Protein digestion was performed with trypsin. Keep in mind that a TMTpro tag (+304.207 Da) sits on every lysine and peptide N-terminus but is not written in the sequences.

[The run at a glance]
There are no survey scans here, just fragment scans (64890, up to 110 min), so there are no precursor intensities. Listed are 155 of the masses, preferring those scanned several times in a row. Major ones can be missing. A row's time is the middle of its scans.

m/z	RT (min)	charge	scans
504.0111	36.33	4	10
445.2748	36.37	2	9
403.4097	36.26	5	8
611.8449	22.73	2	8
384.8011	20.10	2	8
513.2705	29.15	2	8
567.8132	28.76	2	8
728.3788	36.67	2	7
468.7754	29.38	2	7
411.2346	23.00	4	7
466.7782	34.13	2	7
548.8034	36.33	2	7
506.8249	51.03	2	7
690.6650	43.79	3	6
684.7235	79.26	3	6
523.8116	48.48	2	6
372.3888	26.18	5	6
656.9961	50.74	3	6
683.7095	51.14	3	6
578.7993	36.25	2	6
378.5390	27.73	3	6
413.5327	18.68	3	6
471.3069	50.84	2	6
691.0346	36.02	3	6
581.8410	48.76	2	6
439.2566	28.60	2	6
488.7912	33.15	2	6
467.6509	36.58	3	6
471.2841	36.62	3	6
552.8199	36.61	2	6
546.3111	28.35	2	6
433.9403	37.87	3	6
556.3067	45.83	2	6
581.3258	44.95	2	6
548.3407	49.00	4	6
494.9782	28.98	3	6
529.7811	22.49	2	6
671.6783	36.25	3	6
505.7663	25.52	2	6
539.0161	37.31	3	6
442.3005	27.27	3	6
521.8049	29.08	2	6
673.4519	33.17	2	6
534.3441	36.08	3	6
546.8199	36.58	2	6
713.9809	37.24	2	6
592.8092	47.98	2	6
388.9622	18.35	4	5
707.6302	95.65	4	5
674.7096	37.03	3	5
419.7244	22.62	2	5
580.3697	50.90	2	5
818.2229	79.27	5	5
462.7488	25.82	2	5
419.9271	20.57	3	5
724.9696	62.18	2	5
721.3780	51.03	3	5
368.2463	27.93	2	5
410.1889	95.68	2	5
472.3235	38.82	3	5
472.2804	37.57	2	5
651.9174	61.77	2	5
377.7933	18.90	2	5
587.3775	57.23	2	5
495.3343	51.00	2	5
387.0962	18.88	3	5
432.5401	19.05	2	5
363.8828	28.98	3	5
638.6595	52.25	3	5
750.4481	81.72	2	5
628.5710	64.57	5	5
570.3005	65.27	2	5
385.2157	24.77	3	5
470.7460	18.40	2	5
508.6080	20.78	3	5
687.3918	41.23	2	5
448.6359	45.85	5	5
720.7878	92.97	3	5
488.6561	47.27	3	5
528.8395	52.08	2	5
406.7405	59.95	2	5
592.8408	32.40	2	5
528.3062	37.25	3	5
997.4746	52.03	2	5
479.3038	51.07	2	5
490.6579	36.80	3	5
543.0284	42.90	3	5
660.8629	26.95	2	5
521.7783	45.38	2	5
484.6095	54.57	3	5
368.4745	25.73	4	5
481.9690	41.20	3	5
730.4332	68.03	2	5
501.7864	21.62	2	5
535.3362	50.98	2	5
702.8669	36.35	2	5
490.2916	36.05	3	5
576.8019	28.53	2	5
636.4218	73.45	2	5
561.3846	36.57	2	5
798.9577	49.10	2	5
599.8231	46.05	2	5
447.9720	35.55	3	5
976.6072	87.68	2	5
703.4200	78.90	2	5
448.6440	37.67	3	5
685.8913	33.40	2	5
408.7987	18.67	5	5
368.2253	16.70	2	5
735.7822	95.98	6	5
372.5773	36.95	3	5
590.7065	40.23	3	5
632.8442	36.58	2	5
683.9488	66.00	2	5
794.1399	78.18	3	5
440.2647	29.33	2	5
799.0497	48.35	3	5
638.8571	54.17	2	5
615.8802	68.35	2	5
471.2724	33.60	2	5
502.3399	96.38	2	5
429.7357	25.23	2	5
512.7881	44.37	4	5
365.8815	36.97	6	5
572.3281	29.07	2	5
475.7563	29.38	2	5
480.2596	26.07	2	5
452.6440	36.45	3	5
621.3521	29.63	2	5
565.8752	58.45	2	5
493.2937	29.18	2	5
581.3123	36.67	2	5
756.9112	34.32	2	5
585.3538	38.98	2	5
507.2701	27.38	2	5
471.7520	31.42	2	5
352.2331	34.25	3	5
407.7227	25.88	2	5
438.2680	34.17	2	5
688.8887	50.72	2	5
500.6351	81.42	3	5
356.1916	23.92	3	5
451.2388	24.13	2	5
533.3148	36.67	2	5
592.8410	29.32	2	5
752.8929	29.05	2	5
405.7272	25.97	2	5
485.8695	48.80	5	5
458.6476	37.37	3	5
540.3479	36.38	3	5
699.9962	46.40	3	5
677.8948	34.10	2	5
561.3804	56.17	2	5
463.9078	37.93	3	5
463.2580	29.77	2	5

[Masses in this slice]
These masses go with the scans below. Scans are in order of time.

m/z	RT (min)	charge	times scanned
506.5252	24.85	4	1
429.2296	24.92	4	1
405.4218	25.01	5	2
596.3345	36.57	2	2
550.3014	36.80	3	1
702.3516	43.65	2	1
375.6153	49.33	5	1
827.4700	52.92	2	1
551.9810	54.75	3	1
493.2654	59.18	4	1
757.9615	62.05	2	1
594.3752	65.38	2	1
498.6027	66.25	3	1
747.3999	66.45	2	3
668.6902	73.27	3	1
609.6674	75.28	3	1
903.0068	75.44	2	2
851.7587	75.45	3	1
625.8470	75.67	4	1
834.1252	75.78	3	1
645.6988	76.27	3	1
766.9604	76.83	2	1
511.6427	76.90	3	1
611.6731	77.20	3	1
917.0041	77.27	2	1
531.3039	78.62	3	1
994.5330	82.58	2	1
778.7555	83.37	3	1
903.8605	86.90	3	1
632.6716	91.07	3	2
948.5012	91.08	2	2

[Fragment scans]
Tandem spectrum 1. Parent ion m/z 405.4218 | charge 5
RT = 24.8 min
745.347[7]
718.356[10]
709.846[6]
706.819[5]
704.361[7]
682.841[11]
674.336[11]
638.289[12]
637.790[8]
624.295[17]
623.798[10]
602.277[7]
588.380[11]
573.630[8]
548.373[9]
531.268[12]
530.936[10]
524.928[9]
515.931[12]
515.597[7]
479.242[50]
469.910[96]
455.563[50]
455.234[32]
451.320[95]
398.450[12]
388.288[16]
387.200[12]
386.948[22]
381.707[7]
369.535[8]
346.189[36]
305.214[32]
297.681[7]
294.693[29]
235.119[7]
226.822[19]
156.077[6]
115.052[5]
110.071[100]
Suggested sequence: RDDASREETAHK
Probability correct: 0.90
Other contenders: n/a
Assigned peaks:
745.347[7] [n/a]
718.356[10] [b10(2+)]
709.846[6] [b10-NH3(2+)]
706.819[5] [n/a]
704.361[7] [n/a]
682.841[11] [b9(2+)]
674.336[11] [n/a]
638.289[12] [n/a]
637.790[8] [n/a]
624.295[17] [n/a]
623.798[10] [b8-NH3(2+)]
602.277[7] [n/a]
588.380[11] [y2]
573.630[8] [n/a]
548.373[9] [n/a]
531.268[12] [n/a]
530.936[10] [n/a]
524.928[9] [b11(3+)]
515.931[12] [n/a]
515.597[7] [n/a]
479.242[50] [b10(3+)]
469.910[96] [n/a]
455.563[50] [b9(3+)]
455.234[32] [n/a]
451.320[95] [y1]
398.450[12] [n/a]
388.288[16] [n/a]
387.200[12] [n/a]
386.948[22] [n/a]
381.707[7] [b4(2+)]
369.535[8] [n/a]
346.189[36] [b3(2+)]
305.214[32] [tag ion]
297.681[7] [n/a]
294.693[29] [y2(2+)]
235.119[7] [n/a]
226.822[19] [n/a]
156.077[6] [n/a]
115.052[5] [n/a]
110.071[100] [immonium H]

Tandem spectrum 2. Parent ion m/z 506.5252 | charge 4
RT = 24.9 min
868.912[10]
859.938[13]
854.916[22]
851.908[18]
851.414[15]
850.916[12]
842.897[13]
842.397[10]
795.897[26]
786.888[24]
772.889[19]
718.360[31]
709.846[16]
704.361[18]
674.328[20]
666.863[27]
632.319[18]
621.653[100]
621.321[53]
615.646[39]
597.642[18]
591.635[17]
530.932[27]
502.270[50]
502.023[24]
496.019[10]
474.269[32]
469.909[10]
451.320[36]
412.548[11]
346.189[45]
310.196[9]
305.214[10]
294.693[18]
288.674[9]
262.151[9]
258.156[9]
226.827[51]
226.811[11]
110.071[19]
Same neutral mass as scan 1, in a different charge state and at about the same time. Recurring here: that scan's b3(2+), b10(2+), y1 and y2(2+).
Suggested sequence: RDDASREETAHK
Probability correct: 0.90
Other contenders: n/a
Assigned peaks:
868.912[10] [n/a]
859.938[13] [n/a]
854.916[22] [n/a]
851.908[18] [n/a]
851.414[15] [n/a]
850.916[12] [n/a]
842.897[13] [n/a]
842.397[10] [n/a]
795.897[26] [n/a]
786.888[24] [b11(2+)]
772.889[19] [y11-H2O(2+)]
718.360[31] [b10(2+)]
709.846[16] [b10-NH3(2+)]
704.361[18] [n/a]
674.328[20] [b9-NH3(2+)]
666.863[27] [y9(2+)]
632.319[18] [b8(2+)]
621.653[100] [n/a]
621.321[53] [n/a]
615.646[39] [n/a]
597.642[18] [n/a]
591.635[17] [n/a]
530.932[27] [n/a]
502.270[50] [precursor-NH3(4+)]
502.023[24] [precursor-H2O(4+)]
496.019[10] [n/a]
474.269[32] [n/a]
469.909[10] [n/a]
451.320[36] [y1]
412.548[11] [n/a]
346.189[45] [b3(2+)]
310.196[9] [n/a]
305.214[10] [tag ion]
294.693[18] [y2(2+)]
288.674[9] [b2(2+)]
262.151[9] [n/a]
258.156[9] [n/a]
226.827[51] [n/a]
226.811[11] [n/a]
110.071[19] [immonium H]

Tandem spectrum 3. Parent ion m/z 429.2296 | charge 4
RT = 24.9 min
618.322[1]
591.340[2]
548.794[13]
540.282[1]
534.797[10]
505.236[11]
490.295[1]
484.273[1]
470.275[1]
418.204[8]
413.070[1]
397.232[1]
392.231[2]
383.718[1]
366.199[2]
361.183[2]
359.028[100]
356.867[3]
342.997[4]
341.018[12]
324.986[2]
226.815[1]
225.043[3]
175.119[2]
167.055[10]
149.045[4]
Suggested sequence: ANHRPSELSGGER
Probability correct: 0.99
Other contenders: n/a
Assigned peaks:
618.322[1] [y6]
591.340[2] [n/a]
548.794[13] [b7(2+)]
540.282[1] [b7-NH3(2+)]
534.797[10] [n/a]
505.236[11] [y5]
490.295[1] [b2]
484.273[1] [b6(2+)]
470.275[1] [n/a]
418.204[8] [y4]
413.070[1] [n/a]
397.232[1] [n/a]
392.231[2] [b4(2+)]
383.718[1] [b4-NH3(2+)]
366.199[2] [b7(3+)]
361.183[2] [y3]
359.028[100] [n/a]
356.867[3] [n/a]
342.997[4] [n/a]
341.018[12] [n/a]
324.986[2] [n/a]
226.815[1] [n/a]
225.043[3] [n/a]
175.119[2] [y1]
167.055[10] [n/a]
149.045[4] [n/a]

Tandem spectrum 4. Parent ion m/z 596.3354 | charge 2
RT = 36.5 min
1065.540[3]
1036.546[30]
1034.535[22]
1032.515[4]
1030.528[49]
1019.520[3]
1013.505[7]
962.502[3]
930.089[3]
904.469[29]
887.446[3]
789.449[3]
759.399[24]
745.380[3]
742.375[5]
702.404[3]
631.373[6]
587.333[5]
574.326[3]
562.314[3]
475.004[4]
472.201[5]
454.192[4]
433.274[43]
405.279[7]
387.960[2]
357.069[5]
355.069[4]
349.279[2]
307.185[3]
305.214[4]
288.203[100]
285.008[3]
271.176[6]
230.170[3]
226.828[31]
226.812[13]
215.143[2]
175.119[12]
Suggested sequence: QPTASDLR
Probability correct: 0.99
Other contenders: n/a
Assigned peaks:
1065.540[3] [n/a]
1036.546[30] [n/a]
1034.535[22] [n/a]
1032.515[4] [n/a]
1030.528[49] [n/a]
1019.520[3] [n/a]
1013.505[7] [n/a]
962.502[3] [n/a]
930.089[3] [n/a]
904.469[29] [b6]
887.446[3] [b6-NH3]
789.449[3] [b5]
759.399[24] [y7]
745.380[3] [n/a]
742.375[5] [y7-NH3]
702.404[3] [b4]
631.373[6] [b3]
587.333[5] [precursor-H2O(2+)]
574.326[3] [n/a]
562.314[3] [n/a]
475.004[4] [n/a]
472.201[5] [internal PTASD]
454.192[4] [n/a]
433.274[43] [b1]
405.279[7] [a1]
387.960[2] [n/a]
357.069[5] [n/a]
355.069[4] [n/a]
349.279[2] [n/a]
307.185[3] [n/a]
305.214[4] [tag ion]
288.203[100] [y2]
285.008[3] [n/a]
271.176[6] [y2-NH3]
230.170[3] [n/a]
226.828[31] [n/a]
226.812[13] [n/a]
215.143[2] [n/a]
175.119[12] [y1]

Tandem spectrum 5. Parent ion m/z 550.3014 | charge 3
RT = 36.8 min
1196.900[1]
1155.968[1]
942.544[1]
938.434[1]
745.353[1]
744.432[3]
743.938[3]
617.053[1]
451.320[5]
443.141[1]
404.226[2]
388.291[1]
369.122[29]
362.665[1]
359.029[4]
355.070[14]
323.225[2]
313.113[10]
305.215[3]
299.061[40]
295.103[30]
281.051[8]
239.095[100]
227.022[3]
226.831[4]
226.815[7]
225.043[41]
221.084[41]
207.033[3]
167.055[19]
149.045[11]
Suggested sequence: unknown

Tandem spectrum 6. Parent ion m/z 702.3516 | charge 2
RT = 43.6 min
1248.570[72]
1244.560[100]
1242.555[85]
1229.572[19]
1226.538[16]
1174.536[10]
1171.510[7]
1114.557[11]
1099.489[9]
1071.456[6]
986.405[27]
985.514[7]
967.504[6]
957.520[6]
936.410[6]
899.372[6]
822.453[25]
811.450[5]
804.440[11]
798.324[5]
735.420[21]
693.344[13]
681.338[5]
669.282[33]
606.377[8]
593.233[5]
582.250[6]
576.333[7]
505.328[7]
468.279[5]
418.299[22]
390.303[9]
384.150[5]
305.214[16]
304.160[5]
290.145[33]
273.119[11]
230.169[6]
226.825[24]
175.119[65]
Suggested sequence: LSTESYEDR
Probability correct: 0.99
Other contenders: n/a
Assigned peaks:
1248.570[72] [n/a]
1244.560[100] [n/a]
1242.555[85] [n/a]
1229.572[19] [n/a]
1226.538[16] [n/a]
1174.536[10] [n/a]
1171.510[7] [n/a]
1114.557[11] [b7]
1099.489[9] [n/a]
1071.456[6] [n/a]
986.405[27] [y8]
985.514[7] [b6]
967.504[6] [b6-H2O]
957.520[6] [a6]
936.410[6] [n/a]
899.372[6] [y7]
822.453[25] [b5]
811.450[5] [n/a]
804.440[11] [b5-H2O]
798.324[5] [y6]
735.420[21] [b4]
693.344[13] [precursor-H2O(2+)]
681.338[5] [n/a]
669.282[33] [y5]
606.377[8] [b3]
593.233[5] [n/a]
582.250[6] [y4]
576.333[7] [n/a]
505.328[7] [b2]
468.279[5] [n/a]
418.299[22] [b1]
390.303[9] [a1]
384.150[5] [n/a]
305.214[16] [tag ion]
304.160[5] [n/a]
290.145[33] [y2]
273.119[11] [y2-NH3]
230.169[6] [n/a]
226.825[24] [n/a]
175.119[65] [y1]

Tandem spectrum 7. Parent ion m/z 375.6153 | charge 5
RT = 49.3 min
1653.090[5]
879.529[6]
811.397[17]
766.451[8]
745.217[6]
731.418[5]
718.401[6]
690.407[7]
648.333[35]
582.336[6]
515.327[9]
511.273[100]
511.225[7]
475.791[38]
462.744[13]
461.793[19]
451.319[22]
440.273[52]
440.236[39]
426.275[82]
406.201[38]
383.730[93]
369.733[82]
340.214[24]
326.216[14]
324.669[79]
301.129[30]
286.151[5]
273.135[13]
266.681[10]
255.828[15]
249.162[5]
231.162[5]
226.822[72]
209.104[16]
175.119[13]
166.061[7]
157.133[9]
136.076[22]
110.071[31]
Suggested sequence: RAFSLAIYHAHQR
Probability correct: 0.99
Other contenders: n/a
Assigned peaks:
1653.090[5] [n/a]
879.529[6] [n/a]
811.397[17] [y6]
766.451[8] [b4]
745.217[6] [n/a]
731.418[5] [n/a]
718.401[6] [n/a]
690.407[7] [n/a]
648.333[35] [y5]
582.336[6] [n/a]
515.327[9] [b2-NH3]
511.273[100] [y4]
511.225[7] [n/a]
475.791[38] [b6(2+)]
462.744[13] [y7(2+)]
461.793[19] [n/a]
451.319[22] [n/a]
440.273[52] [b5(2+)]
440.236[39] [y3]
426.275[82] [n/a]
406.201[38] [y6(2+)]
383.730[93] [b4(2+)]
369.733[82] [n/a]
340.214[24] [b3(2+)]
326.216[14] [n/a]
324.669[79] [y5(2+)]
301.129[30] [internal YH]
286.151[5] [y2-NH3]
273.135[13] [internal YH-CO]
266.681[10] [b2(2+)]
255.828[15] [n/a]
249.162[5] [n/a]
231.162[5] [b1(2+)]
226.822[72] [n/a]
209.104[16] [internal HA]
175.119[13] [y1]
166.061[7] [n/a]
157.133[9] [n/a]
136.076[22] [immonium Y]
110.071[31] [immonium H]

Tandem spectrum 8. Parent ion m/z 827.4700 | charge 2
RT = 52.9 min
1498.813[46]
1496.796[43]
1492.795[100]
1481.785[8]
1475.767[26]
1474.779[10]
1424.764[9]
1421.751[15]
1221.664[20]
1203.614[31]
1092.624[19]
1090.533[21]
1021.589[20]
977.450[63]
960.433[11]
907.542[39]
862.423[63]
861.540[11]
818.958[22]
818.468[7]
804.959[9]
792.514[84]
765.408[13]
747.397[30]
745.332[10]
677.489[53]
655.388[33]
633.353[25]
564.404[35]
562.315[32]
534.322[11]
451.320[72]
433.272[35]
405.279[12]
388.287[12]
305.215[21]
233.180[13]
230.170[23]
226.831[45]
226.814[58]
Suggested sequence: QEANN(+0.98)DILK
Probability correct: 0.99
Other contenders: n/a
Assigned peaks:
1498.813[46] [n/a]
1496.796[43] [n/a]
1492.795[100] [n/a]
1481.785[8] [n/a]
1475.767[26] [n/a]
1474.779[10] [n/a]
1424.764[9] [n/a]
1421.751[15] [n/a]
1221.664[20] [y8]
1203.614[31] [b8]
1092.624[19] [y7]
1090.533[21] [b7]
1021.589[20] [y6]
977.450[63] [b6]
960.433[11] [n/a]
907.542[39] [y5]
862.423[63] [b5]
861.540[11] [n/a]
818.958[22] [precursor-NH3(2+)]
818.468[7] [precursor-H2O(2+)]
804.959[9] [n/a]
792.514[84] [y4]
765.408[13] [n/a]
747.397[30] [b4]
745.332[10] [n/a]
677.489[53] [y3]
655.388[33] [n/a]
633.353[25] [b3]
564.404[35] [y2]
562.315[32] [b2]
534.322[11] [a2]
451.320[72] [y1]
433.272[35] [b1]
405.279[12] [a1]
388.287[12] [n/a]
305.215[21] [tag ion]
233.180[13] [n/a]
230.170[23] [n/a]
226.831[45] [n/a]
226.814[58] [n/a]

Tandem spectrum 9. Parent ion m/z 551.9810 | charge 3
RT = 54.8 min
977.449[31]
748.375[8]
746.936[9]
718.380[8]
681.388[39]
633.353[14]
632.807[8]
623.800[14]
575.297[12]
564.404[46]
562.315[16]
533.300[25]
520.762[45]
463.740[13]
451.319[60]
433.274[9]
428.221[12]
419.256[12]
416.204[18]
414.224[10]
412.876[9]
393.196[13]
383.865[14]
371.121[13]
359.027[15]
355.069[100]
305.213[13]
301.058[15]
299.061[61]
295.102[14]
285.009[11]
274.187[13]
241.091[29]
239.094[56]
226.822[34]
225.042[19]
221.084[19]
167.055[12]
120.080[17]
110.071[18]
The same neutral mass as scan 8, at another charge, but 2 min later. A modification may sit on another residue here, which would move the fragments between the two sites. Shared peaks include that scan's b1, b2, b3, b6, y1 and y2.
Suggested sequence: QEAN(+0.98)NDILK
Probability correct: 0.90
Other contenders: QEANN(+0.98)DILK - 0.10
The doubt is over which residue is modified.
Assigned peaks, assuming the first:
977.449[31] [b6]
748.375[8] [b4]
746.936[9] [n/a]
718.380[8] [n/a]
681.388[39] [n/a]
633.353[14] [b3]
632.807[8] [n/a]
623.800[14] [n/a]
575.297[12] [n/a]
564.404[46] [y2]
562.315[16] [b2]
533.300[25] [n/a]
520.762[45] [n/a]
463.740[13] [n/a]
451.319[60] [y1]
433.274[9] [b1]
428.221[12] [n/a]
419.256[12] [n/a]
416.204[18] [n/a]
414.224[10] [n/a]
412.876[9] [n/a]
393.196[13] [n/a]
383.865[14] [n/a]
371.121[13] [n/a]
359.027[15] [n/a]
355.069[100] [n/a]
305.213[13] [tag ion]
301.058[15] [n/a]
299.061[61] [n/a]
295.102[14] [n/a]
285.009[11] [n/a]
274.187[13] [n/a]
241.091[29] [n/a]
239.094[56] [n/a]
226.822[34] [n/a]
225.042[19] [n/a]
221.084[19] [n/a]
167.055[12] [n/a]
120.080[17] [n/a]
110.071[18] [n/a]

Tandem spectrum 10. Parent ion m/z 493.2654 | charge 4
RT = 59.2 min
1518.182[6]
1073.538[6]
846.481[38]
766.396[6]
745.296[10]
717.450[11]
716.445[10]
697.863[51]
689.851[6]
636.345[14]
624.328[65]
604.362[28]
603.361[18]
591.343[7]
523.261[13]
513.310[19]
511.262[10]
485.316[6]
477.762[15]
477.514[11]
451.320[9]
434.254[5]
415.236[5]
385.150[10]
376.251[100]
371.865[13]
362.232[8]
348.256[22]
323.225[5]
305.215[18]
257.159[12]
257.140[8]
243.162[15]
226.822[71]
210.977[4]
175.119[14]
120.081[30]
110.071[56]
Suggested sequence: no confident match

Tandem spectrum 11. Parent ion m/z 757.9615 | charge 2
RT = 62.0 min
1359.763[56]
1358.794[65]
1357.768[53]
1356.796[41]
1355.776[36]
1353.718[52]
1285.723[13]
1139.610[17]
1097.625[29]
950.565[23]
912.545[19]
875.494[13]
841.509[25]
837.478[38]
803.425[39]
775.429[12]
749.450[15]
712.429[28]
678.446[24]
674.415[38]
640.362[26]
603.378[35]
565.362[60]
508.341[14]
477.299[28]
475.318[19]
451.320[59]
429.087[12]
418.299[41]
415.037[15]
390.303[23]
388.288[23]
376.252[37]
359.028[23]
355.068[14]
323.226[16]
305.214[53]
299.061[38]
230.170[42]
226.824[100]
Suggested sequence: LGQAYLNK
Probability correct: 0.99
Other contenders: n/a
Assigned peaks:
1359.763[56] [n/a]
1358.794[65] [n/a]
1357.768[53] [n/a]
1356.796[41] [n/a]
1355.776[36] [n/a]
1353.718[52] [n/a]
1285.723[13] [n/a]
1139.610[17] [n/a]
1097.625[29] [y7]
950.565[23] [b6]
912.545[19] [y5]
875.494[13] [n/a]
841.509[25] [y4]
837.478[38] [b5]
803.425[39] [n/a]
775.429[12] [n/a]
749.450[15] [precursor-NH3(2+)]
712.429[28] [n/a]
678.446[24] [y3]
674.415[38] [b4]
640.362[26] [n/a]
603.378[35] [b3]
565.362[60] [y2]
508.341[14] [n/a]
477.299[28] [n/a]
475.318[19] [b2]
451.320[59] [y1]
429.087[12] [n/a]
418.299[41] [b1]
415.037[15] [n/a]
390.303[23] [a1]
388.288[23] [n/a]
376.252[37] [n/a]
359.028[23] [n/a]
355.068[14] [n/a]
323.226[16] [n/a]
305.214[53] [tag ion]
299.061[38] [n/a]
230.170[42] [n/a]
226.824[100] [n/a]

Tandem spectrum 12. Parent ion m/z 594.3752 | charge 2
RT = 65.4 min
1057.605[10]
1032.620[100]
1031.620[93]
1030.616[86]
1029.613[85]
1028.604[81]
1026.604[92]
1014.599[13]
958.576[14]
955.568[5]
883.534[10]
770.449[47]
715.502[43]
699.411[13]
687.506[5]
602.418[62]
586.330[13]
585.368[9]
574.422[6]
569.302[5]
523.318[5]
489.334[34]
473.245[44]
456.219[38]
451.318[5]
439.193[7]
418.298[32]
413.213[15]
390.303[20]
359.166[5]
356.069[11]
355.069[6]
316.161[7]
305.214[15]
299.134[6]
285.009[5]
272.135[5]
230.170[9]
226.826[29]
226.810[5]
Suggested sequence: IALIPSGGR
Probability correct: 0.99
Other contenders: n/a
Assigned peaks:
1057.605[10] [n/a]
1032.620[100] [n/a]
1031.620[93] [n/a]
1030.616[86] [n/a]
1029.613[85] [n/a]
1028.604[81] [n/a]
1026.604[92] [n/a]
1014.599[13] [n/a]
958.576[14] [n/a]
955.568[5] [n/a]
883.534[10] [n/a]
770.449[47] [y8]
715.502[43] [b4]
699.411[13] [y7]
687.506[5] [a4]
602.418[62] [b3]
586.330[13] [y6]
585.368[9] [precursor-H2O(2+)]
574.422[6] [a3]
569.302[5] [y6-NH3]
523.318[5] [n/a]
489.334[34] [b2]
473.245[44] [y5]
456.219[38] [y5-NH3]
451.318[5] [n/a]
439.193[7] [n/a]
418.298[32] [b1]
413.213[15] [n/a]
390.303[20] [a1]
359.166[5] [y4-NH3]
356.069[11] [n/a]
355.069[6] [n/a]
316.161[7] [n/a]
305.214[15] [tag ion]
299.134[6] [internal PSGG]
285.009[5] [n/a]
272.135[5] [y3-NH3]
230.170[9] [n/a]
226.826[29] [n/a]
226.810[5] [n/a]

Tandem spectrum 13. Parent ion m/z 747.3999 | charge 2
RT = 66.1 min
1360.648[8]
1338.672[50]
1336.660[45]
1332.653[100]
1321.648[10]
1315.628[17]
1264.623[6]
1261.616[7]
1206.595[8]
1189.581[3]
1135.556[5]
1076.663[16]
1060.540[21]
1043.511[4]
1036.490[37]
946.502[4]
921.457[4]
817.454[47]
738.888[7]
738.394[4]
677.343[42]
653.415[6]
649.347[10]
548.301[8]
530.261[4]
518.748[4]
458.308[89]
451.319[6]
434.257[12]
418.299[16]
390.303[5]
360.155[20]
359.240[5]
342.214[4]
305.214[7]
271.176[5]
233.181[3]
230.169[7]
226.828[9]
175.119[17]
Suggested sequence: ENEPFDVALR
Probability correct: 0.99
Other contenders: n/a
Assigned peaks:
1360.648[8] [n/a]
1338.672[50] [n/a]
1336.660[45] [n/a]
1332.653[100] [n/a]
1321.648[10] [n/a]
1315.628[17] [n/a]
1264.623[6] [n/a]
1261.616[7] [n/a]
1206.595[8] [b8]
1189.581[3] [n/a]
1135.556[5] [b7]
1076.663[16] [n/a]
1060.540[21] [y9]
1043.511[4] [y9-NH3]
1036.490[37] [b6]
946.502[4] [y8]
921.457[4] [b5]
817.454[47] [y7]
738.888[7] [precursor-NH3(2+)]
738.394[4] [precursor-H2O(2+)]
677.343[42] [b3]
653.415[6] [n/a]
649.347[10] [a3]
548.301[8] [b2]
530.261[4] [internal PFDVA]
518.748[4] [n/a]
458.308[89] [y4]
451.319[6] [n/a]
434.257[12] [b1]
418.299[16] [n/a]
390.303[5] [n/a]
360.155[20] [internal PFD]
359.240[5] [y3]
342.214[4] [y3-NH3]
305.214[7] [tag ion]
271.176[5] [y2-NH3]
233.181[3] [n/a]
230.169[7] [n/a]
226.828[9] [n/a]
175.119[17] [y1]

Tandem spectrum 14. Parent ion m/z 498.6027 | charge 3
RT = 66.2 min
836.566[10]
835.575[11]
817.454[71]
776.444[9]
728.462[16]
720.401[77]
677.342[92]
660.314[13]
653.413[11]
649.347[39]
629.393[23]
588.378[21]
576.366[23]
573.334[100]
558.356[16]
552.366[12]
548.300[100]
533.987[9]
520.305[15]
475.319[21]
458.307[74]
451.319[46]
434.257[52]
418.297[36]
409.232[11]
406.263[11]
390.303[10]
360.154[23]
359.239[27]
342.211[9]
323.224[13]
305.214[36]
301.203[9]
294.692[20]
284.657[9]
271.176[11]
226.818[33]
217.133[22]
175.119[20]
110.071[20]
The same neutral mass as scan 13, at another charge and at about the same time. Shared peaks include scan 13's b1, b2, b3, y1, y3, y4 and y7.
Suggested sequence: ENEPFDVALR
Probability correct: 0.99
Other contenders: n/a
Assigned peaks:
836.566[10] [n/a]
835.575[11] [n/a]
817.454[71] [y7]
776.444[9] [n/a]
728.462[16] [n/a]
720.401[77] [y6]
677.342[92] [b3]
660.314[13] [b3-NH3]
653.413[11] [n/a]
649.347[39] [a3]
629.393[23] [n/a]
588.378[21] [n/a]
576.366[23] [n/a]
573.334[100] [y5]
558.356[16] [n/a]
552.366[12] [n/a]
548.300[100] [b2]
533.987[9] [n/a]
520.305[15] [a2]
475.319[21] [n/a]
458.307[74] [y4]
451.319[46] [n/a]
434.257[52] [b1]
418.297[36] [n/a]
409.232[11] [y7(2+)]
406.263[11] [a1]
390.303[10] [n/a]
360.154[23] [internal PFD]
359.239[27] [y3]
342.211[9] [y3-NH3]
323.224[13] [n/a]
305.214[36] [tag ion]
301.203[9] [n/a]
294.692[20] [n/a]
284.657[9] [n/a]
271.176[11] [y2-NH3]
226.818[33] [n/a]
217.133[22] [n/a]
175.119[20] [y1]
110.071[20] [n/a]

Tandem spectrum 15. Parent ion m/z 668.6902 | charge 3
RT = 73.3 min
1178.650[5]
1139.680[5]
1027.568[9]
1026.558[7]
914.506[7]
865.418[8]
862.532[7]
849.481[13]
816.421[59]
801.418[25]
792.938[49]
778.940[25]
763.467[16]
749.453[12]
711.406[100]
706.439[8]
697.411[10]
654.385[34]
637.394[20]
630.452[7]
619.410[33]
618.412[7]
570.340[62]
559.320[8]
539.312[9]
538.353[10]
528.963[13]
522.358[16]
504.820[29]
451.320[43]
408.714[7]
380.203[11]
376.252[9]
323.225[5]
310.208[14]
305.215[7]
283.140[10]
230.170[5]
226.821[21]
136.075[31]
Suggested sequence: AYYGGPLIGNALSTM(+15.99)R
Probability correct: 0.90
Other contenders: n/a
Assigned peaks:
1178.650[5] [b9-H2O]
1139.680[5] [n/a]
1027.568[9] [b7 M+1]
1026.558[7] [b7]
914.506[7] [y9-CH4SO]
865.418[8] [y8]
862.532[7] [n/a]
849.481[13] [n/a]
816.421[59] [b5]
801.418[25] [y8-CH4SO]
792.938[49] [n/a]
778.940[25] [n/a]
763.467[16] [n/a]
749.453[12] [n/a]
711.406[100] [n/a]
706.439[8] [n/a]
697.411[10] [n/a]
654.385[34] [n/a]
637.394[20] [n/a]
630.452[7] [n/a]
619.410[33] [n/a]
618.412[7] [n/a]
570.340[62] [n/a]
559.320[8] [y5-CH4SO]
539.312[9] [b2]
538.353[10] [n/a]
528.963[13] [n/a]
522.358[16] [n/a]
504.820[29] [n/a]
451.320[43] [n/a]
408.714[7] [n/a]
380.203[11] [n/a]
376.252[9] [b1]
323.225[5] [n/a]
310.208[14] [n/a]
305.215[7] [tag ion]
283.140[10] [n/a]
230.170[5] [n/a]
226.821[21] [n/a]
136.075[31] [immonium Y]
Another precursor seems to contribute: AKAEMPANYLIVGSPAK, charge 4, m/z 668.90; its peaks: 451.320 is y1, 522.358 is y2, 619.410 is y3, 706.439 is y4, 763.467 is y5, 862.532 is y6, 1139.680 is b5

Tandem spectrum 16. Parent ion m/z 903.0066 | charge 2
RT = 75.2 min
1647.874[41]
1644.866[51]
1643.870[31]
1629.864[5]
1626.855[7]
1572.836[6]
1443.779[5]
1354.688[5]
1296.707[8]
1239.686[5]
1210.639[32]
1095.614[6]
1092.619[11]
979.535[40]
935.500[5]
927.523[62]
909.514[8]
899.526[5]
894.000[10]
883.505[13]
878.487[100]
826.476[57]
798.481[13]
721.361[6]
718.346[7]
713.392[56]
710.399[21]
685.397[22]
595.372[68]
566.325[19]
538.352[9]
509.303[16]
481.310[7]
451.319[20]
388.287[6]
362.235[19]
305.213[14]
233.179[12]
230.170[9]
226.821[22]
Suggested sequence: GFGFITPADGSK
Probability correct: 0.99
Other contenders: n/a
Assigned peaks:
1647.874[41] [n/a]
1644.866[51] [n/a]
1643.870[31] [n/a]
1629.864[5] [n/a]
1626.855[7] [n/a]
1572.836[6] [n/a]
1443.779[5] [y11]
1354.688[5] [b11]
1296.707[8] [y10]
1239.686[5] [y9]
1210.639[32] [b9]
1095.614[6] [b8]
1092.619[11] [y8]
979.535[40] [y7]
935.500[5] [n/a]
927.523[62] [b6]
909.514[8] [b6-H2O]
899.526[5] [a6]
894.000[10] [precursor-H2O(2+)]
883.505[13] [n/a]
878.487[100] [y6]
826.476[57] [b5]
798.481[13] [a5]
721.361[6] [n/a]
718.346[7] [n/a]
713.392[56] [b4]
710.399[21] [y4]
685.397[22] [a4]
595.372[68] [y3]
566.325[19] [b3]
538.352[9] [y2]
509.303[16] [b2]
481.310[7] [a2]
451.319[20] [y1]
388.287[6] [n/a]
362.235[19] [b1]
305.213[14] [tag ion]
233.179[12] [n/a]
230.170[9] [n/a]
226.821[22] [n/a]

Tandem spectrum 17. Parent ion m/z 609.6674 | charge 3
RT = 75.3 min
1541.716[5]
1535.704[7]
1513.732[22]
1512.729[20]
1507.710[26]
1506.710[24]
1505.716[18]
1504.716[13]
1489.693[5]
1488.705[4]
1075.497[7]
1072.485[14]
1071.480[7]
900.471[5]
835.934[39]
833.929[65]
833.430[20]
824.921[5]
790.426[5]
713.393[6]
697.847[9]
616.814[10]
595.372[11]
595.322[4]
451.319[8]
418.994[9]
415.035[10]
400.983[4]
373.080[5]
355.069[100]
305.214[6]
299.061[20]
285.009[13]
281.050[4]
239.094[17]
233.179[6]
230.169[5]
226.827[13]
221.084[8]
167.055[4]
Suggested sequence: GFGFITPADGSK plus a sodium ion in place of a proton (+21.982 Da), site not determined
Probability correct: 0.40
Other contenders: n/a
Assigned peaks:
1541.716[5] [n/a]
1535.704[7] [n/a]
1513.732[22] [n/a]
1512.729[20] [n/a]
1507.710[26] [n/a]
1506.710[24] [n/a]
1505.716[18] [n/a]
1504.716[13] [n/a]
1489.693[5] [n/a]
1488.705[4] [n/a]
1075.497[7] [n/a]
1072.485[14] [n/a]
1071.480[7] [n/a]
900.471[5] [y6]
835.934[39] [n/a]
833.929[65] [n/a]
833.430[20] [n/a]
824.921[5] [n/a]
790.426[5] [n/a]
713.393[6] [b4]
697.847[9] [n/a]
616.814[10] [n/a]
595.372[11] [y3]
595.322[4] [n/a]
451.319[8] [y1]
418.994[9] [n/a]
415.035[10] [n/a]
400.983[4] [n/a]
373.080[5] [n/a]
355.069[100] [n/a]
305.214[6] [tag ion]
299.061[20] [n/a]
285.009[13] [n/a]
281.050[4] [n/a]
239.094[17] [n/a]
233.179[6] [n/a]
230.169[5] [n/a]
226.827[13] [n/a]
221.084[8] [n/a]
167.055[4] [n/a]

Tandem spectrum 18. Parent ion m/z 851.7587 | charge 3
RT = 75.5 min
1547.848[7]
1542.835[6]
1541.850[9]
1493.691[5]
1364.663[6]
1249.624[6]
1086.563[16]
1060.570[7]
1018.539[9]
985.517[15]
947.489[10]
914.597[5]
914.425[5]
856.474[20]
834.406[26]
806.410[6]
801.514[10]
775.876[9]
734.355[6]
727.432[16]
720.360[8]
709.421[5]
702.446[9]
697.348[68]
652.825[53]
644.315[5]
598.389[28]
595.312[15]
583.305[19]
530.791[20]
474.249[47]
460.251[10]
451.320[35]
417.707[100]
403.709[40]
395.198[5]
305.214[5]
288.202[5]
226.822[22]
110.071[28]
Suggested sequence: YDNHLLEDYTEEEFK
Probability correct: 0.99
Other contenders: n/a
Assigned peaks:
1547.848[7] [n/a]
1542.835[6] [n/a]
1541.850[9] [n/a]
1493.691[5] [y9]
1364.663[6] [y8]
1249.624[6] [y7]
1086.563[16] [y6]
1060.570[7] [b6]
1018.539[9] [n/a]
985.517[15] [y5]
947.489[10] [b5]
914.597[5] [n/a]
914.425[5] [n/a]
856.474[20] [y4]
834.406[26] [b4]
806.410[6] [a4]
801.514[10] [n/a]
775.876[9] [b10-H2O(2+)]
734.355[6] [b9(2+)]
727.432[16] [y3]
720.360[8] [n/a]
709.421[5] [y3-H2O]
702.446[9] [n/a]
697.348[68] [b3]
652.825[53] [b8(2+)]
644.315[5] [b8-NH3(2+)]
598.389[28] [y2]
595.312[15] [b7(2+)]
583.305[19] [b2]
530.791[20] [b6(2+)]
474.249[47] [b5(2+)]
460.251[10] [n/a]
451.320[35] [y1]
417.707[100] [b4(2+)]
403.709[40] [n/a]
395.198[5] [n/a]
305.214[5] [tag ion]
288.202[5] [n/a]
226.822[22] [n/a]
110.071[28] [immonium H]

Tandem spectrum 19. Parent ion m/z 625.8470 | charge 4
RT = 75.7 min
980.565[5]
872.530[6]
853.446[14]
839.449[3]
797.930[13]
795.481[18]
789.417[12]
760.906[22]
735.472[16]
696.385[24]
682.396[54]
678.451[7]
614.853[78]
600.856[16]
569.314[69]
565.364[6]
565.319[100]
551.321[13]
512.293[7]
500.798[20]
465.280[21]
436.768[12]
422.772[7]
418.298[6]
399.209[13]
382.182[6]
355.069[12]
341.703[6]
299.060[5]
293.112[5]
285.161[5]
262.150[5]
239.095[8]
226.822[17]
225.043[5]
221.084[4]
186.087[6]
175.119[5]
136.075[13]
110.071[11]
Suggested sequence: LFLGHGAEVYEGQIIGIHSR
Probability correct: 0.99
Other contenders: n/a
Assigned peaks:
980.565[5] [y9]
872.530[6] [b5]
853.446[14] [b13(2+)]
839.449[3] [n/a]
797.930[13] [n/a]
795.481[18] [y7]
789.417[12] [b12(2+)]
760.906[22] [b11(2+)]
735.472[16] [b4]
696.385[24] [b10(2+)]
682.396[54] [y6]
678.451[7] [b3]
614.853[78] [b9(2+)]
600.856[16] [n/a]
569.314[69] [y5]
565.364[6] [b2]
565.319[100] [b8(2+)]
551.321[13] [n/a]
512.293[7] [y4]
500.798[20] [b7(2+)]
465.280[21] [b6(2+)]
436.768[12] [b5(2+)]
422.772[7] [n/a]
418.298[6] [b1]
399.209[13] [y3]
382.182[6] [y3-NH3]
355.069[12] [n/a]
341.703[6] [y6(2+)]
299.060[5] [n/a]
293.112[5] [internal YE]
285.161[5] [y5(2+)]
262.150[5] [y2]
239.095[8] [n/a]
226.822[17] [n/a]
225.043[5] [n/a]
221.084[4] [n/a]
186.087[6] [internal GQ]
175.119[5] [y1]
136.075[13] [immonium Y]
110.071[11] [immonium H]

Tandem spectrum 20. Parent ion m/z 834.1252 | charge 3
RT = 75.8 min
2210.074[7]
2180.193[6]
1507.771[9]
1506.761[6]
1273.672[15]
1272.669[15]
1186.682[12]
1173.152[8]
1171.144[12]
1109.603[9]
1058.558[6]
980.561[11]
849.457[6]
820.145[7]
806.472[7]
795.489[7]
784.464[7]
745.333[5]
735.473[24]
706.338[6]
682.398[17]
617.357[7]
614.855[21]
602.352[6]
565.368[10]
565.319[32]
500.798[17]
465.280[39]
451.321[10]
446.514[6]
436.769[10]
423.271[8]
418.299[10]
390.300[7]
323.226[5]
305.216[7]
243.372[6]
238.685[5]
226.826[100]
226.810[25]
Same neutral mass as scan 19, at another charge and at about the same time. Recurring here: scan 19's b5(2+), b6(2+), b7(2+), b8(2+), b9(2+), y6, y7 and y9.
Suggested sequence: LFLGHGAEVYEGQIIGIHSR
Probability correct: 0.99
Other contenders: n/a
Assigned peaks:
2210.074[7] [n/a]
2180.193[6] [n/a]
1507.771[9] [n/a]
1506.761[6] [n/a]
1273.672[15] [y11 M+1]
1272.669[15] [y11]
1186.682[12] [n/a]
1173.152[8] [n/a]
1171.144[12] [n/a]
1109.603[9] [y10]
1058.558[6] [n/a]
980.561[11] [y9]
849.457[6] [n/a]
820.145[7] [n/a]
806.472[7] [n/a]
795.489[7] [y7]
784.464[7] [n/a]
745.333[5] [n/a]
735.473[24] [b4]
706.338[6] [n/a]
682.398[17] [y6]
617.357[7] [n/a]
614.855[21] [b9(2+)]
602.352[6] [n/a]
565.368[10] [b2]
565.319[32] [b8(2+)]
500.798[17] [b7(2+)]
465.280[39] [b6(2+)]
451.321[10] [n/a]
446.514[6] [n/a]
436.769[10] [b5(2+)]
423.271[8] [n/a]
418.299[10] [b1]
390.300[7] [a1]
323.226[5] [n/a]
305.216[7] [tag ion]
243.372[6] [n/a]
238.685[5] [n/a]
226.826[100] [n/a]
226.810[25] [n/a]

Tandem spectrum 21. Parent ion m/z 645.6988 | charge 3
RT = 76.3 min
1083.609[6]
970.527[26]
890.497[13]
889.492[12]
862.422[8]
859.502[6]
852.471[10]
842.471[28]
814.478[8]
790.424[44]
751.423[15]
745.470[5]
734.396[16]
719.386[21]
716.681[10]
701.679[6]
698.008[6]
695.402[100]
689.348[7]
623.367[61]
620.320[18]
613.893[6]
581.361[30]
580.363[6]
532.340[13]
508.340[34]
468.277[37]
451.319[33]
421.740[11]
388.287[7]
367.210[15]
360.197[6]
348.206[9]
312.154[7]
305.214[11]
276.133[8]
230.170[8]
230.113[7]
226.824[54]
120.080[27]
Suggested sequence: YLNFQLTQN(+0.98)GK
Probability correct: 0.99
Other contenders: n/a
Assigned peaks:
1083.609[6] [b6]
970.527[26] [b5]
890.497[13] [n/a]
889.492[12] [n/a]
862.422[8] [n/a]
859.502[6] [n/a]
852.471[10] [y5]
842.471[28] [b4]
814.478[8] [a4]
790.424[44] [n/a]
751.423[15] [y4]
745.470[5] [n/a]
734.396[16] [n/a]
719.386[21] [n/a]
716.681[10] [n/a]
701.679[6] [n/a]
698.008[6] [n/a]
695.402[100] [b3]
689.348[7] [n/a]
623.367[61] [y3]
620.320[18] [n/a]
613.893[6] [n/a]
581.361[30] [b2]
580.363[6] [n/a]
532.340[13] [n/a]
508.340[34] [y2]
468.277[37] [b1]
451.319[33] [y1]
421.740[11] [n/a]
388.287[7] [n/a]
367.210[15] [n/a]
360.197[6] [n/a]
348.206[9] [n/a]
312.154[7] [n/a]
305.214[11] [tag ion]
276.133[8] [internal FQ]
230.170[8] [n/a]
230.113[7] [internal TQ]
226.824[54] [n/a]
120.080[27] [immonium F]

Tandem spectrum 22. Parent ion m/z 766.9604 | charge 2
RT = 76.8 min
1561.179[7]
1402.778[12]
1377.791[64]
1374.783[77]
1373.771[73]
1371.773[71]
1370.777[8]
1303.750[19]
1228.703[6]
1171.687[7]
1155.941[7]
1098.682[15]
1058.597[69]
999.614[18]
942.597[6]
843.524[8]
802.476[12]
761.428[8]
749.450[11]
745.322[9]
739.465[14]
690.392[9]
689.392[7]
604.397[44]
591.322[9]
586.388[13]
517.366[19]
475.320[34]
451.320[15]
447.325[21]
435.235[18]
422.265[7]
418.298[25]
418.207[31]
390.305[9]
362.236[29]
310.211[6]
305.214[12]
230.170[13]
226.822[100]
Suggested sequence: GLPSLAVGVPYR
Probability correct: 0.99
Other contenders: n/a
Assigned peaks:
1561.179[7] [n/a]
1402.778[12] [n/a]
1377.791[64] [n/a]
1374.783[77] [n/a]
1373.771[73] [n/a]
1371.773[71] [n/a]
1370.777[8] [n/a]
1303.750[19] [n/a]
1228.703[6] [n/a]
1171.687[7] [y11]
1155.941[7] [n/a]
1098.682[15] [b9]
1058.597[69] [y10]
999.614[18] [b8]
942.597[6] [b7]
843.524[8] [b6]
802.476[12] [n/a]
761.428[8] [y7]
749.450[11] [n/a]
745.322[9] [n/a]
739.465[14] [n/a]
690.392[9] [y6]
689.392[7] [n/a]
604.397[44] [n/a]
591.322[9] [y5]
586.388[13] [n/a]
517.366[19] [n/a]
475.320[34] [b2]
451.320[15] [n/a]
447.325[21] [a2]
435.235[18] [y3]
422.265[7] [n/a]
418.298[25] [n/a]
418.207[31] [y3-NH3]
390.305[9] [n/a]
362.236[29] [b1]
310.211[6] [n/a]
305.214[12] [tag ion]
230.170[13] [n/a]
226.822[100] [n/a]

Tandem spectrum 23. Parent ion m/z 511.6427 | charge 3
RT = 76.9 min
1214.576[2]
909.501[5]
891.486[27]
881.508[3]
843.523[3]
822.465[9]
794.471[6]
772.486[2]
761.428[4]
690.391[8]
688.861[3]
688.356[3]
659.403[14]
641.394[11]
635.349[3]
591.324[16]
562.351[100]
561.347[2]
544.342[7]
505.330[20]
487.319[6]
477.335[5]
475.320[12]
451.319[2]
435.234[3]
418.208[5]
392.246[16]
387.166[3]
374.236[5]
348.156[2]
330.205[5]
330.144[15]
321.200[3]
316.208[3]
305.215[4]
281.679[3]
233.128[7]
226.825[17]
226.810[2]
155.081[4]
The same neutral mass as scan 22, at another charge and at about the same time. The peaks in common include scan 22's b2, b6, y3, y5, y6 and y7.
Suggested sequence: GLPSLAVGVPYR
Probability correct: 0.85
Other contenders: GLSPLAVGVPYR - 0.15
These differ by one swap of neighbours.
Assigned peaks, assuming the first:
1214.576[2] [n/a]
909.501[5] [n/a]
891.486[27] [n/a]
881.508[3] [n/a]
843.523[3] [b6]
822.465[9] [n/a]
794.471[6] [n/a]
772.486[2] [b5]
761.428[4] [y7]
690.391[8] [y6]
688.861[3] [n/a]
688.356[3] [n/a]
659.403[14] [b4]
641.394[11] [b4-H2O]
635.349[3] [n/a]
591.324[16] [y5]
562.351[100] [n/a]
561.347[2] [n/a]
544.342[7] [n/a]
505.330[20] [n/a]
487.319[6] [n/a]
477.335[5] [n/a]
475.320[12] [b2]
451.319[2] [n/a]
435.234[3] [y3]
418.208[5] [y3-NH3]
392.246[16] [n/a]
387.166[3] [n/a]
374.236[5] [n/a]
348.156[2] [n/a]
330.205[5] [n/a]
330.144[15] [n/a]
321.200[3] [n/a]
316.208[3] [n/a]
305.215[4] [tag ion]
281.679[3] [n/a]
233.128[7] [n/a]
226.825[17] [n/a]
226.810[2] [n/a]
155.081[4] [n/a]

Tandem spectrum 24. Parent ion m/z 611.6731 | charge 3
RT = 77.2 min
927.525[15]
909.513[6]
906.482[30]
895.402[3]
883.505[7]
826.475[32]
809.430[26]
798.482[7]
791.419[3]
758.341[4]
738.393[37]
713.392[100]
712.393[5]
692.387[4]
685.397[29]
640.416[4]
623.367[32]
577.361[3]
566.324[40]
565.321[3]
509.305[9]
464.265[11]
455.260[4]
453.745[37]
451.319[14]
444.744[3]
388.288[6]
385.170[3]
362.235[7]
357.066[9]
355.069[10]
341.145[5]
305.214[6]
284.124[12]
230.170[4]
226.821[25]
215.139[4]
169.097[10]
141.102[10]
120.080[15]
Relative to scan 16, this peptide measures about 28.00 Da heavier. The peaks in common include scan 16's b1, b2, b3, b4, b5, b6 and y1. Shifted by that mass: scan 16's y3 to 623.367, y4 to 738.393, y6 to 906.482.
Suggested sequence: GFGFITPADGS(+27.99)K
Probability correct: 0.90
Other contenders: n/a
Assigned peaks:
927.525[15] [b6]
909.513[6] [b6-H2O]
906.482[30] [y6]
895.402[3] [n/a]
883.505[7] [n/a]
826.475[32] [b5]
809.430[26] [y5]
798.482[7] [a5]
791.419[3] [y5-H2O]
758.341[4] [n/a]
738.393[37] [y4]
713.392[100] [b4]
712.393[5] [n/a]
692.387[4] [n/a]
685.397[29] [a4]
640.416[4] [n/a]
623.367[32] [y3]
577.361[3] [n/a]
566.324[40] [b3]
565.321[3] [n/a]
509.305[9] [b2]
464.265[11] [n/a]
455.260[4] [n/a]
453.745[37] [y6(2+)]
451.319[14] [y1]
444.744[3] [y6-H2O(2+)]
388.288[6] [n/a]
385.170[3] [internal TPAD]
362.235[7] [b1]
357.066[9] [n/a]
355.069[10] [n/a]
341.145[5] [internal PADG]
305.214[6] [tag ion]
284.124[12] [internal PAD]
230.170[4] [n/a]
226.821[25] [n/a]
215.139[4] [internal IT]
169.097[10] [internal PA]
141.102[10] [internal PA-CO]
120.080[15] [immonium F]

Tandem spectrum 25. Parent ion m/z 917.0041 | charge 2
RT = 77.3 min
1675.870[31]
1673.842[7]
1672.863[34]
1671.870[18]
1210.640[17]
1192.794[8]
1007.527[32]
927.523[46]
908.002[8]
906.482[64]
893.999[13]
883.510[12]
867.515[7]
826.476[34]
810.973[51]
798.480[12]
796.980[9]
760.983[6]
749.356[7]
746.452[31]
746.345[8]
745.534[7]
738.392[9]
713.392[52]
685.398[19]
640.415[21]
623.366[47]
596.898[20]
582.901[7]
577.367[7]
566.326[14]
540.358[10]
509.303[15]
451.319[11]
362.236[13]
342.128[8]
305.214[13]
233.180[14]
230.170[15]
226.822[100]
The same neutral mass as scan 24, in a different charge state and at about the same time. The peaks in common include scan 24's b3, b4, b5, b6, y1, y3, y4 and y6.
Suggested sequence: GFGFITPADGS(+27.99)K
Probability correct: 0.90
Other contenders: n/a
Assigned peaks:
1675.870[31] [n/a]
1673.842[7] [n/a]
1672.863[34] [n/a]
1671.870[18] [n/a]
1210.640[17] [b9]
1192.794[8] [n/a]
1007.527[32] [y7]
927.523[46] [b6]
908.002[8] [precursor-H2O(2+)]
906.482[64] [y6]
893.999[13] [n/a]
883.510[12] [n/a]
867.515[7] [n/a]
826.476[34] [b5]
810.973[51] [n/a]
798.480[12] [a5]
796.980[9] [n/a]
760.983[6] [n/a]
749.356[7] [n/a]
746.452[31] [n/a]
746.345[8] [n/a]
745.534[7] [n/a]
738.392[9] [y4]
713.392[52] [b4]
685.398[19] [a4]
640.415[21] [n/a]
623.366[47] [y3]
596.898[20] [n/a]
582.901[7] [n/a]
577.367[7] [n/a]
566.326[14] [b3]
540.358[10] [n/a]
509.303[15] [b2]
451.319[11] [y1]
362.236[13] [b1]
342.128[8] [n/a]
305.214[13] [tag ion]
233.180[14] [n/a]
230.170[15] [n/a]
226.822[100] [n/a]

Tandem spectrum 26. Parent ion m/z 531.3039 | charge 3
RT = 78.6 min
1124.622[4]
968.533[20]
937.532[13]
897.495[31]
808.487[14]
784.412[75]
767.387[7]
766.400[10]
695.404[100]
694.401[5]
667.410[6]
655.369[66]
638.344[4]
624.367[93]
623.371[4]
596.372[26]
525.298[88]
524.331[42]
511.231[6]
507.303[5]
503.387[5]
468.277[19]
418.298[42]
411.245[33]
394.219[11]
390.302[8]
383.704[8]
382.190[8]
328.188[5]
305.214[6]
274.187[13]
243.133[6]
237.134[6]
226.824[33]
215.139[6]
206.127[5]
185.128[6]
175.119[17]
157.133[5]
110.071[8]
Suggested sequence: YGVALEMLHVR
Probability correct: 0.99
Other contenders: n/a
Assigned peaks:
1124.622[4] [y10]
968.533[20] [y8]
937.532[13] [b6]
897.495[31] [y7]
808.487[14] [b5]
784.412[75] [y6]
767.387[7] [y6-NH3]
766.400[10] [y6-H2O]
695.404[100] [b4]
694.401[5] [n/a]
667.410[6] [a4]
655.369[66] [y5]
638.344[4] [y5-NH3]
624.367[93] [b3]
623.371[4] [n/a]
596.372[26] [a3]
525.298[88] [b2]
524.331[42] [y4]
511.231[6] [internal EMLH]
507.303[5] [y4-NH3]
503.387[5] [n/a]
468.277[19] [b1]
418.298[42] [n/a]
411.245[33] [y3]
394.219[11] [y3-NH3]
390.302[8] [n/a]
383.704[8] [y6-H2O(2+)]
382.190[8] [internal MLH]
328.188[5] [y5(2+)]
305.214[6] [tag ion]
274.187[13] [y2]
243.133[6] [internal LE]
237.134[6] [internal HV]
226.824[33] [n/a]
215.139[6] [internal LE-CO]
206.127[5] [y3(2+)]
185.128[6] [internal AL]
175.119[17] [y1]
157.133[5] [internal AL-CO]
110.071[8] [immonium H]

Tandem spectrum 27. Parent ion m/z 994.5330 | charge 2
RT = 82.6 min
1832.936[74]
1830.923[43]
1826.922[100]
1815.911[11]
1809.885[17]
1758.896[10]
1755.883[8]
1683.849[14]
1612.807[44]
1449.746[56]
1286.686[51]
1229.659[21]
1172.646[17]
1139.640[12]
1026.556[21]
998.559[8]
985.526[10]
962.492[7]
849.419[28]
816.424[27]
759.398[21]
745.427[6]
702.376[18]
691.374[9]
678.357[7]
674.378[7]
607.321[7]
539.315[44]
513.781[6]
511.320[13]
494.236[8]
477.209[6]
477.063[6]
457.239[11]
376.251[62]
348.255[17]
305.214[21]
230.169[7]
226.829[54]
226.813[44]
Relative to scan 15, this peptide measures about 16.00 Da lighter. Shared peaks include scan 15's b1, b2, b5 and b7. Moved by the same mass: scan 15's y8 to 849.419.
Suggested sequence: AYYGGPLIGNALSTMR
Probability correct: 0.99
Other contenders: n/a
Assigned peaks:
1832.936[74] [n/a]
1830.923[43] [n/a]
1826.922[100] [n/a]
1815.911[11] [n/a]
1809.885[17] [n/a]
1758.896[10] [n/a]
1755.883[8] [n/a]
1683.849[14] [n/a]
1612.807[44] [y15]
1449.746[56] [y14]
1286.686[51] [y13]
1229.659[21] [y12]
1172.646[17] [y11]
1139.640[12] [b8]
1026.556[21] [b7]
998.559[8] [a7]
985.526[10] [precursor-H2O(2+)]
962.492[7] [n/a]
849.419[28] [y8]
816.424[27] [b5]
759.398[21] [b4]
745.427[6] [n/a]
702.376[18] [b3]
691.374[9] [n/a]
678.357[7] [y6]
674.378[7] [a3]
607.321[7] [y5]
539.315[44] [b2]
513.781[6] [n/a]
511.320[13] [a2]
494.236[8] [y4]
477.209[6] [y4-NH3]
477.063[6] [n/a]
457.239[11] [n/a]
376.251[62] [b1]
348.255[17] [a1]
305.214[21] [tag ion]
230.169[7] [n/a]
226.829[54] [n/a]
226.813[44] [n/a]

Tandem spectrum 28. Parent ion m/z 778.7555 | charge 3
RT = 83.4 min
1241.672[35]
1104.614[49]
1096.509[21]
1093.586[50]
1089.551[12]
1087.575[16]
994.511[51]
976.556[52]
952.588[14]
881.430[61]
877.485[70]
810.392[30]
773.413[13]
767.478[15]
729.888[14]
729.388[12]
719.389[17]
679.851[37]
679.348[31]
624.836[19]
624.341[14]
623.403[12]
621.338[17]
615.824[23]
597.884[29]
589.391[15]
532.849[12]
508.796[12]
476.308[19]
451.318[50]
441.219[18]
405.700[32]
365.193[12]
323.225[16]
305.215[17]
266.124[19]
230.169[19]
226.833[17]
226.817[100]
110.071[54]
Suggested sequence: DFNEALVHQVVVAYAAGAR
Probability correct: 0.90
Other contenders: n/a
Assigned peaks:
1241.672[35] [y12]
1104.614[49] [y11]
1096.509[21] [n/a]
1093.586[50] [b7]
1089.551[12] [n/a]
1087.575[16] [y11-NH3]
994.511[51] [b6]
976.556[52] [y10]
952.588[14] [n/a]
881.430[61] [b5]
877.485[70] [y9]
810.392[30] [b4]
773.413[13] [n/a]
767.478[15] [n/a]
729.888[14] [b10(2+) M+1]
729.388[12] [b10(2+)]
719.389[17] [n/a]
679.851[37] [b9(2+)]
679.348[31] [y7]
624.836[19] [n/a]
624.341[14] [n/a]
623.403[12] [n/a]
621.338[17] [y12(2+)]
615.824[23] [b8(2+)]
597.884[29] [n/a]
589.391[15] [n/a]
532.849[12] [n/a]
508.796[12] [n/a]
476.308[19] [n/a]
451.318[50] [n/a]
441.219[18] [n/a]
405.700[32] [n/a]
365.193[12] [internal VHQ]
323.225[16] [n/a]
305.215[17] [tag ion]
266.124[19] [internal HQ]
230.169[19] [n/a]
226.833[17] [n/a]
226.817[100] [n/a]
110.071[54] [immonium H]

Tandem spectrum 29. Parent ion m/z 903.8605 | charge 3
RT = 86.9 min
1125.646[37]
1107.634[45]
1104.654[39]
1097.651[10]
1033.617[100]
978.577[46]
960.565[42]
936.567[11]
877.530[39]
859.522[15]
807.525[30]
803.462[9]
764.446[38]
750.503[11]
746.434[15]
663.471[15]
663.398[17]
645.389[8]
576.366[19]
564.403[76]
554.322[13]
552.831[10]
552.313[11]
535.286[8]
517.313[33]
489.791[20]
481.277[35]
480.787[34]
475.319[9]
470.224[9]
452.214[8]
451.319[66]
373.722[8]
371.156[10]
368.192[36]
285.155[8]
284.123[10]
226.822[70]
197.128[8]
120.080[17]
Suggested sequence: GLTSTITFPVGNIAPEGSVIK
Probability correct: 0.99
Other contenders: n/a
Assigned peaks:
1125.646[37] [b8]
1107.634[45] [b8-H2O]
1104.654[39] [y8]
1097.651[10] [a8]
1033.617[100] [y7]
978.577[46] [b7]
960.565[42] [b7-H2O]
936.567[11] [y6]
877.530[39] [b6]
859.522[15] [b6-H2O]
807.525[30] [y5]
803.462[9] [n/a]
764.446[38] [b5]
750.503[11] [y4]
746.434[15] [b5-H2O]
663.471[15] [y3]
663.398[17] [b4]
645.389[8] [b4-H2O]
576.366[19] [b3]
564.403[76] [y2]
554.322[13] [n/a]
552.831[10] [y8(2+)]
552.313[11] [internal PVGNIA]
535.286[8] [n/a]
517.313[33] [y7(2+)]
489.791[20] [n/a]
481.277[35] [internal PVGNI]
480.787[34] [n/a]
475.319[9] [b2]
470.224[9] [internal PEGSV]
452.214[8] [n/a]
451.319[66] [y1]
373.722[8] [n/a]
371.156[10] [internal PEGS]
368.192[36] [internal PVGN]
285.155[8] [internal GNI]
284.123[10] [internal PEG]
226.822[70] [n/a]
197.128[8] [internal PV]
120.080[17] [immonium F]

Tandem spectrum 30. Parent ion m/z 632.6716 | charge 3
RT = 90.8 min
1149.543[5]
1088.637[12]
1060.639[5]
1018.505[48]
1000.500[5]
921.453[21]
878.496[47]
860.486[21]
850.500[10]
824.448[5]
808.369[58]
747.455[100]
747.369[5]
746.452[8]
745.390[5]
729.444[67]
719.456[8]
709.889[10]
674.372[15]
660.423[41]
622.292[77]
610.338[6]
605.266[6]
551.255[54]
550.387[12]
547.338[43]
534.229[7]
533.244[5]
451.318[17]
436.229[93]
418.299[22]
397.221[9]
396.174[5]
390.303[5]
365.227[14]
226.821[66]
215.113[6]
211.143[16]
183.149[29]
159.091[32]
Suggested sequence: LELSMPLWAN(+0.98)GFGR
Probability correct: 0.99
Other contenders: n/a
Assigned peaks:
1149.543[5] [y10]
1088.637[12] [b7]
1060.639[5] [a7]
1018.505[48] [y9]
1000.500[5] [n/a]
921.453[21] [y8]
878.496[47] [b5]
860.486[21] [b5-H2O]
850.500[10] [a5]
824.448[5] [n/a]
808.369[58] [y7]
747.455[100] [b4]
747.369[5] [n/a]
746.452[8] [n/a]
745.390[5] [n/a]
729.444[67] [b4-H2O]
719.456[8] [a4]
709.889[10] [n/a]
674.372[15] [n/a]
660.423[41] [b3]
622.292[77] [y6]
610.338[6] [n/a]
605.266[6] [y6-NH3]
551.255[54] [y5]
550.387[12] [n/a]
547.338[43] [b2]
534.229[7] [y5-NH3]
533.244[5] [n/a]
451.318[17] [n/a]
436.229[93] [y4]
418.299[22] [b1]
397.221[9] [internal PLW]
396.174[5] [y7-NH3(2+)]
390.303[5] [a1]
365.227[14] [n/a]
226.821[66] [n/a]
215.113[6] [y2-NH3]
211.143[16] [internal PL]
183.149[29] [internal PL-CO]
159.091[32] [immonium W]

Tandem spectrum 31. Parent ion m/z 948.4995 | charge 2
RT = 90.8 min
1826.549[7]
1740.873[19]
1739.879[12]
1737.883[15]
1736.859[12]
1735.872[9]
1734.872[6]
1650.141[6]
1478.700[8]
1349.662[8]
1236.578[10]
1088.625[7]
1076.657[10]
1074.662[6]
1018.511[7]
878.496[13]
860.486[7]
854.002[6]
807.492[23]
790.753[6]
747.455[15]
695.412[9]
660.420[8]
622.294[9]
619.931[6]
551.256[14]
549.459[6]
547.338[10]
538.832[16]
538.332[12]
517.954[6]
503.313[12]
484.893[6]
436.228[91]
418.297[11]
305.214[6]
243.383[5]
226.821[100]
The same neutral mass as scan 30, at another charge and at about the same time. Recurring here: that scan's b3, b4, b5, b7, y4, y5, y6 and y9.
Suggested sequence: LELSMPLWAN(+0.98)GFGR
Probability correct: 0.99
Other contenders: n/a
Assigned peaks:
1826.549[7] [n/a]
1740.873[19] [n/a]
1739.879[12] [n/a]
1737.883[15] [n/a]
1736.859[12] [n/a]
1735.872[9] [n/a]
1734.872[6] [n/a]
1650.141[6] [n/a]
1478.700[8] [y13]
1349.662[8] [y12]
1236.578[10] [y11]
1088.625[7] [b7]
1076.657[10] [n/a]
1074.662[6] [n/a]
1018.511[7] [y9]
878.496[13] [b5]
860.486[7] [b5-H2O]
854.002[6] [n/a]
807.492[23] [n/a]
790.753[6] [n/a]
747.455[15] [b4]
695.412[9] [n/a]
660.420[8] [b3]
622.294[9] [y6]
619.931[6] [n/a]
551.256[14] [y5]
549.459[6] [n/a]
547.338[10] [b2]
538.832[16] [n/a]
538.332[12] [n/a]
517.954[6] [n/a]
503.313[12] [n/a]
484.893[6] [n/a]
436.228[91] [y4]
418.297[11] [b1]
305.214[6] [tag ion]
243.383[5] [n/a]
226.821[100] [n/a]

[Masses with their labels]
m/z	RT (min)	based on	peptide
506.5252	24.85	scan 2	RDDASREETAHK
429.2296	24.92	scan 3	ANHRPSELSGGER
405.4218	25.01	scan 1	RDDASREETAHK
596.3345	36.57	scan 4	QPTASDLR
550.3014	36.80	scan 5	unlabelled
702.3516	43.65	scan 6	LSTESYEDR
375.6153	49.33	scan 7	RAFSLAIYHAHQR
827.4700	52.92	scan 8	QEANN(+0.98)DILK
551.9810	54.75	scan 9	QEAN(+0.98)NDILK (site uncertain)
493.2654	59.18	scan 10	unlabelled
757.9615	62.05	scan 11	LGQAYLNK
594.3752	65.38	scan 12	IALIPSGGR
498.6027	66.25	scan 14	ENEPFDVALR
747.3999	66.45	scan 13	ENEPFDVALR
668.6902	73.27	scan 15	AYYGGPLIGNALSTM(+15.99)R
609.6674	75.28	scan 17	GFGFITPADGSK and a sodium ion in place of a proton (+21.982 Da), position not fixed by the fragments (only a guess)
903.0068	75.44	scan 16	GFGFITPADGSK
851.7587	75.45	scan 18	YDNHLLEDYTEEEFK
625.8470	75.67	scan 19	LFLGHGAEVYEGQIIGIHSR
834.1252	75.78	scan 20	LFLGHGAEVYEGQIIGIHSR
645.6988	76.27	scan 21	YLNFQLTQN(+0.98)GK
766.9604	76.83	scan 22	GLPSLAVGVPYR
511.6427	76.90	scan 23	GLPSLAVGVPYR
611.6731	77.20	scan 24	GFGFITPADGS(+27.99)K
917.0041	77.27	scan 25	GFGFITPADGS(+27.99)K
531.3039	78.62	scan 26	YGVALEMLHVR
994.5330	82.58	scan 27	AYYGGPLIGNALSTMR
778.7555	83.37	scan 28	DFNEALVHQVVVAYAAGAR
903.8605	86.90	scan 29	GLTSTITFPVGNIAPEGSVIK
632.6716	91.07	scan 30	LELSMPLWAN(+0.98)GFGR
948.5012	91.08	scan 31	LELSMPLWAN(+0.98)GFGR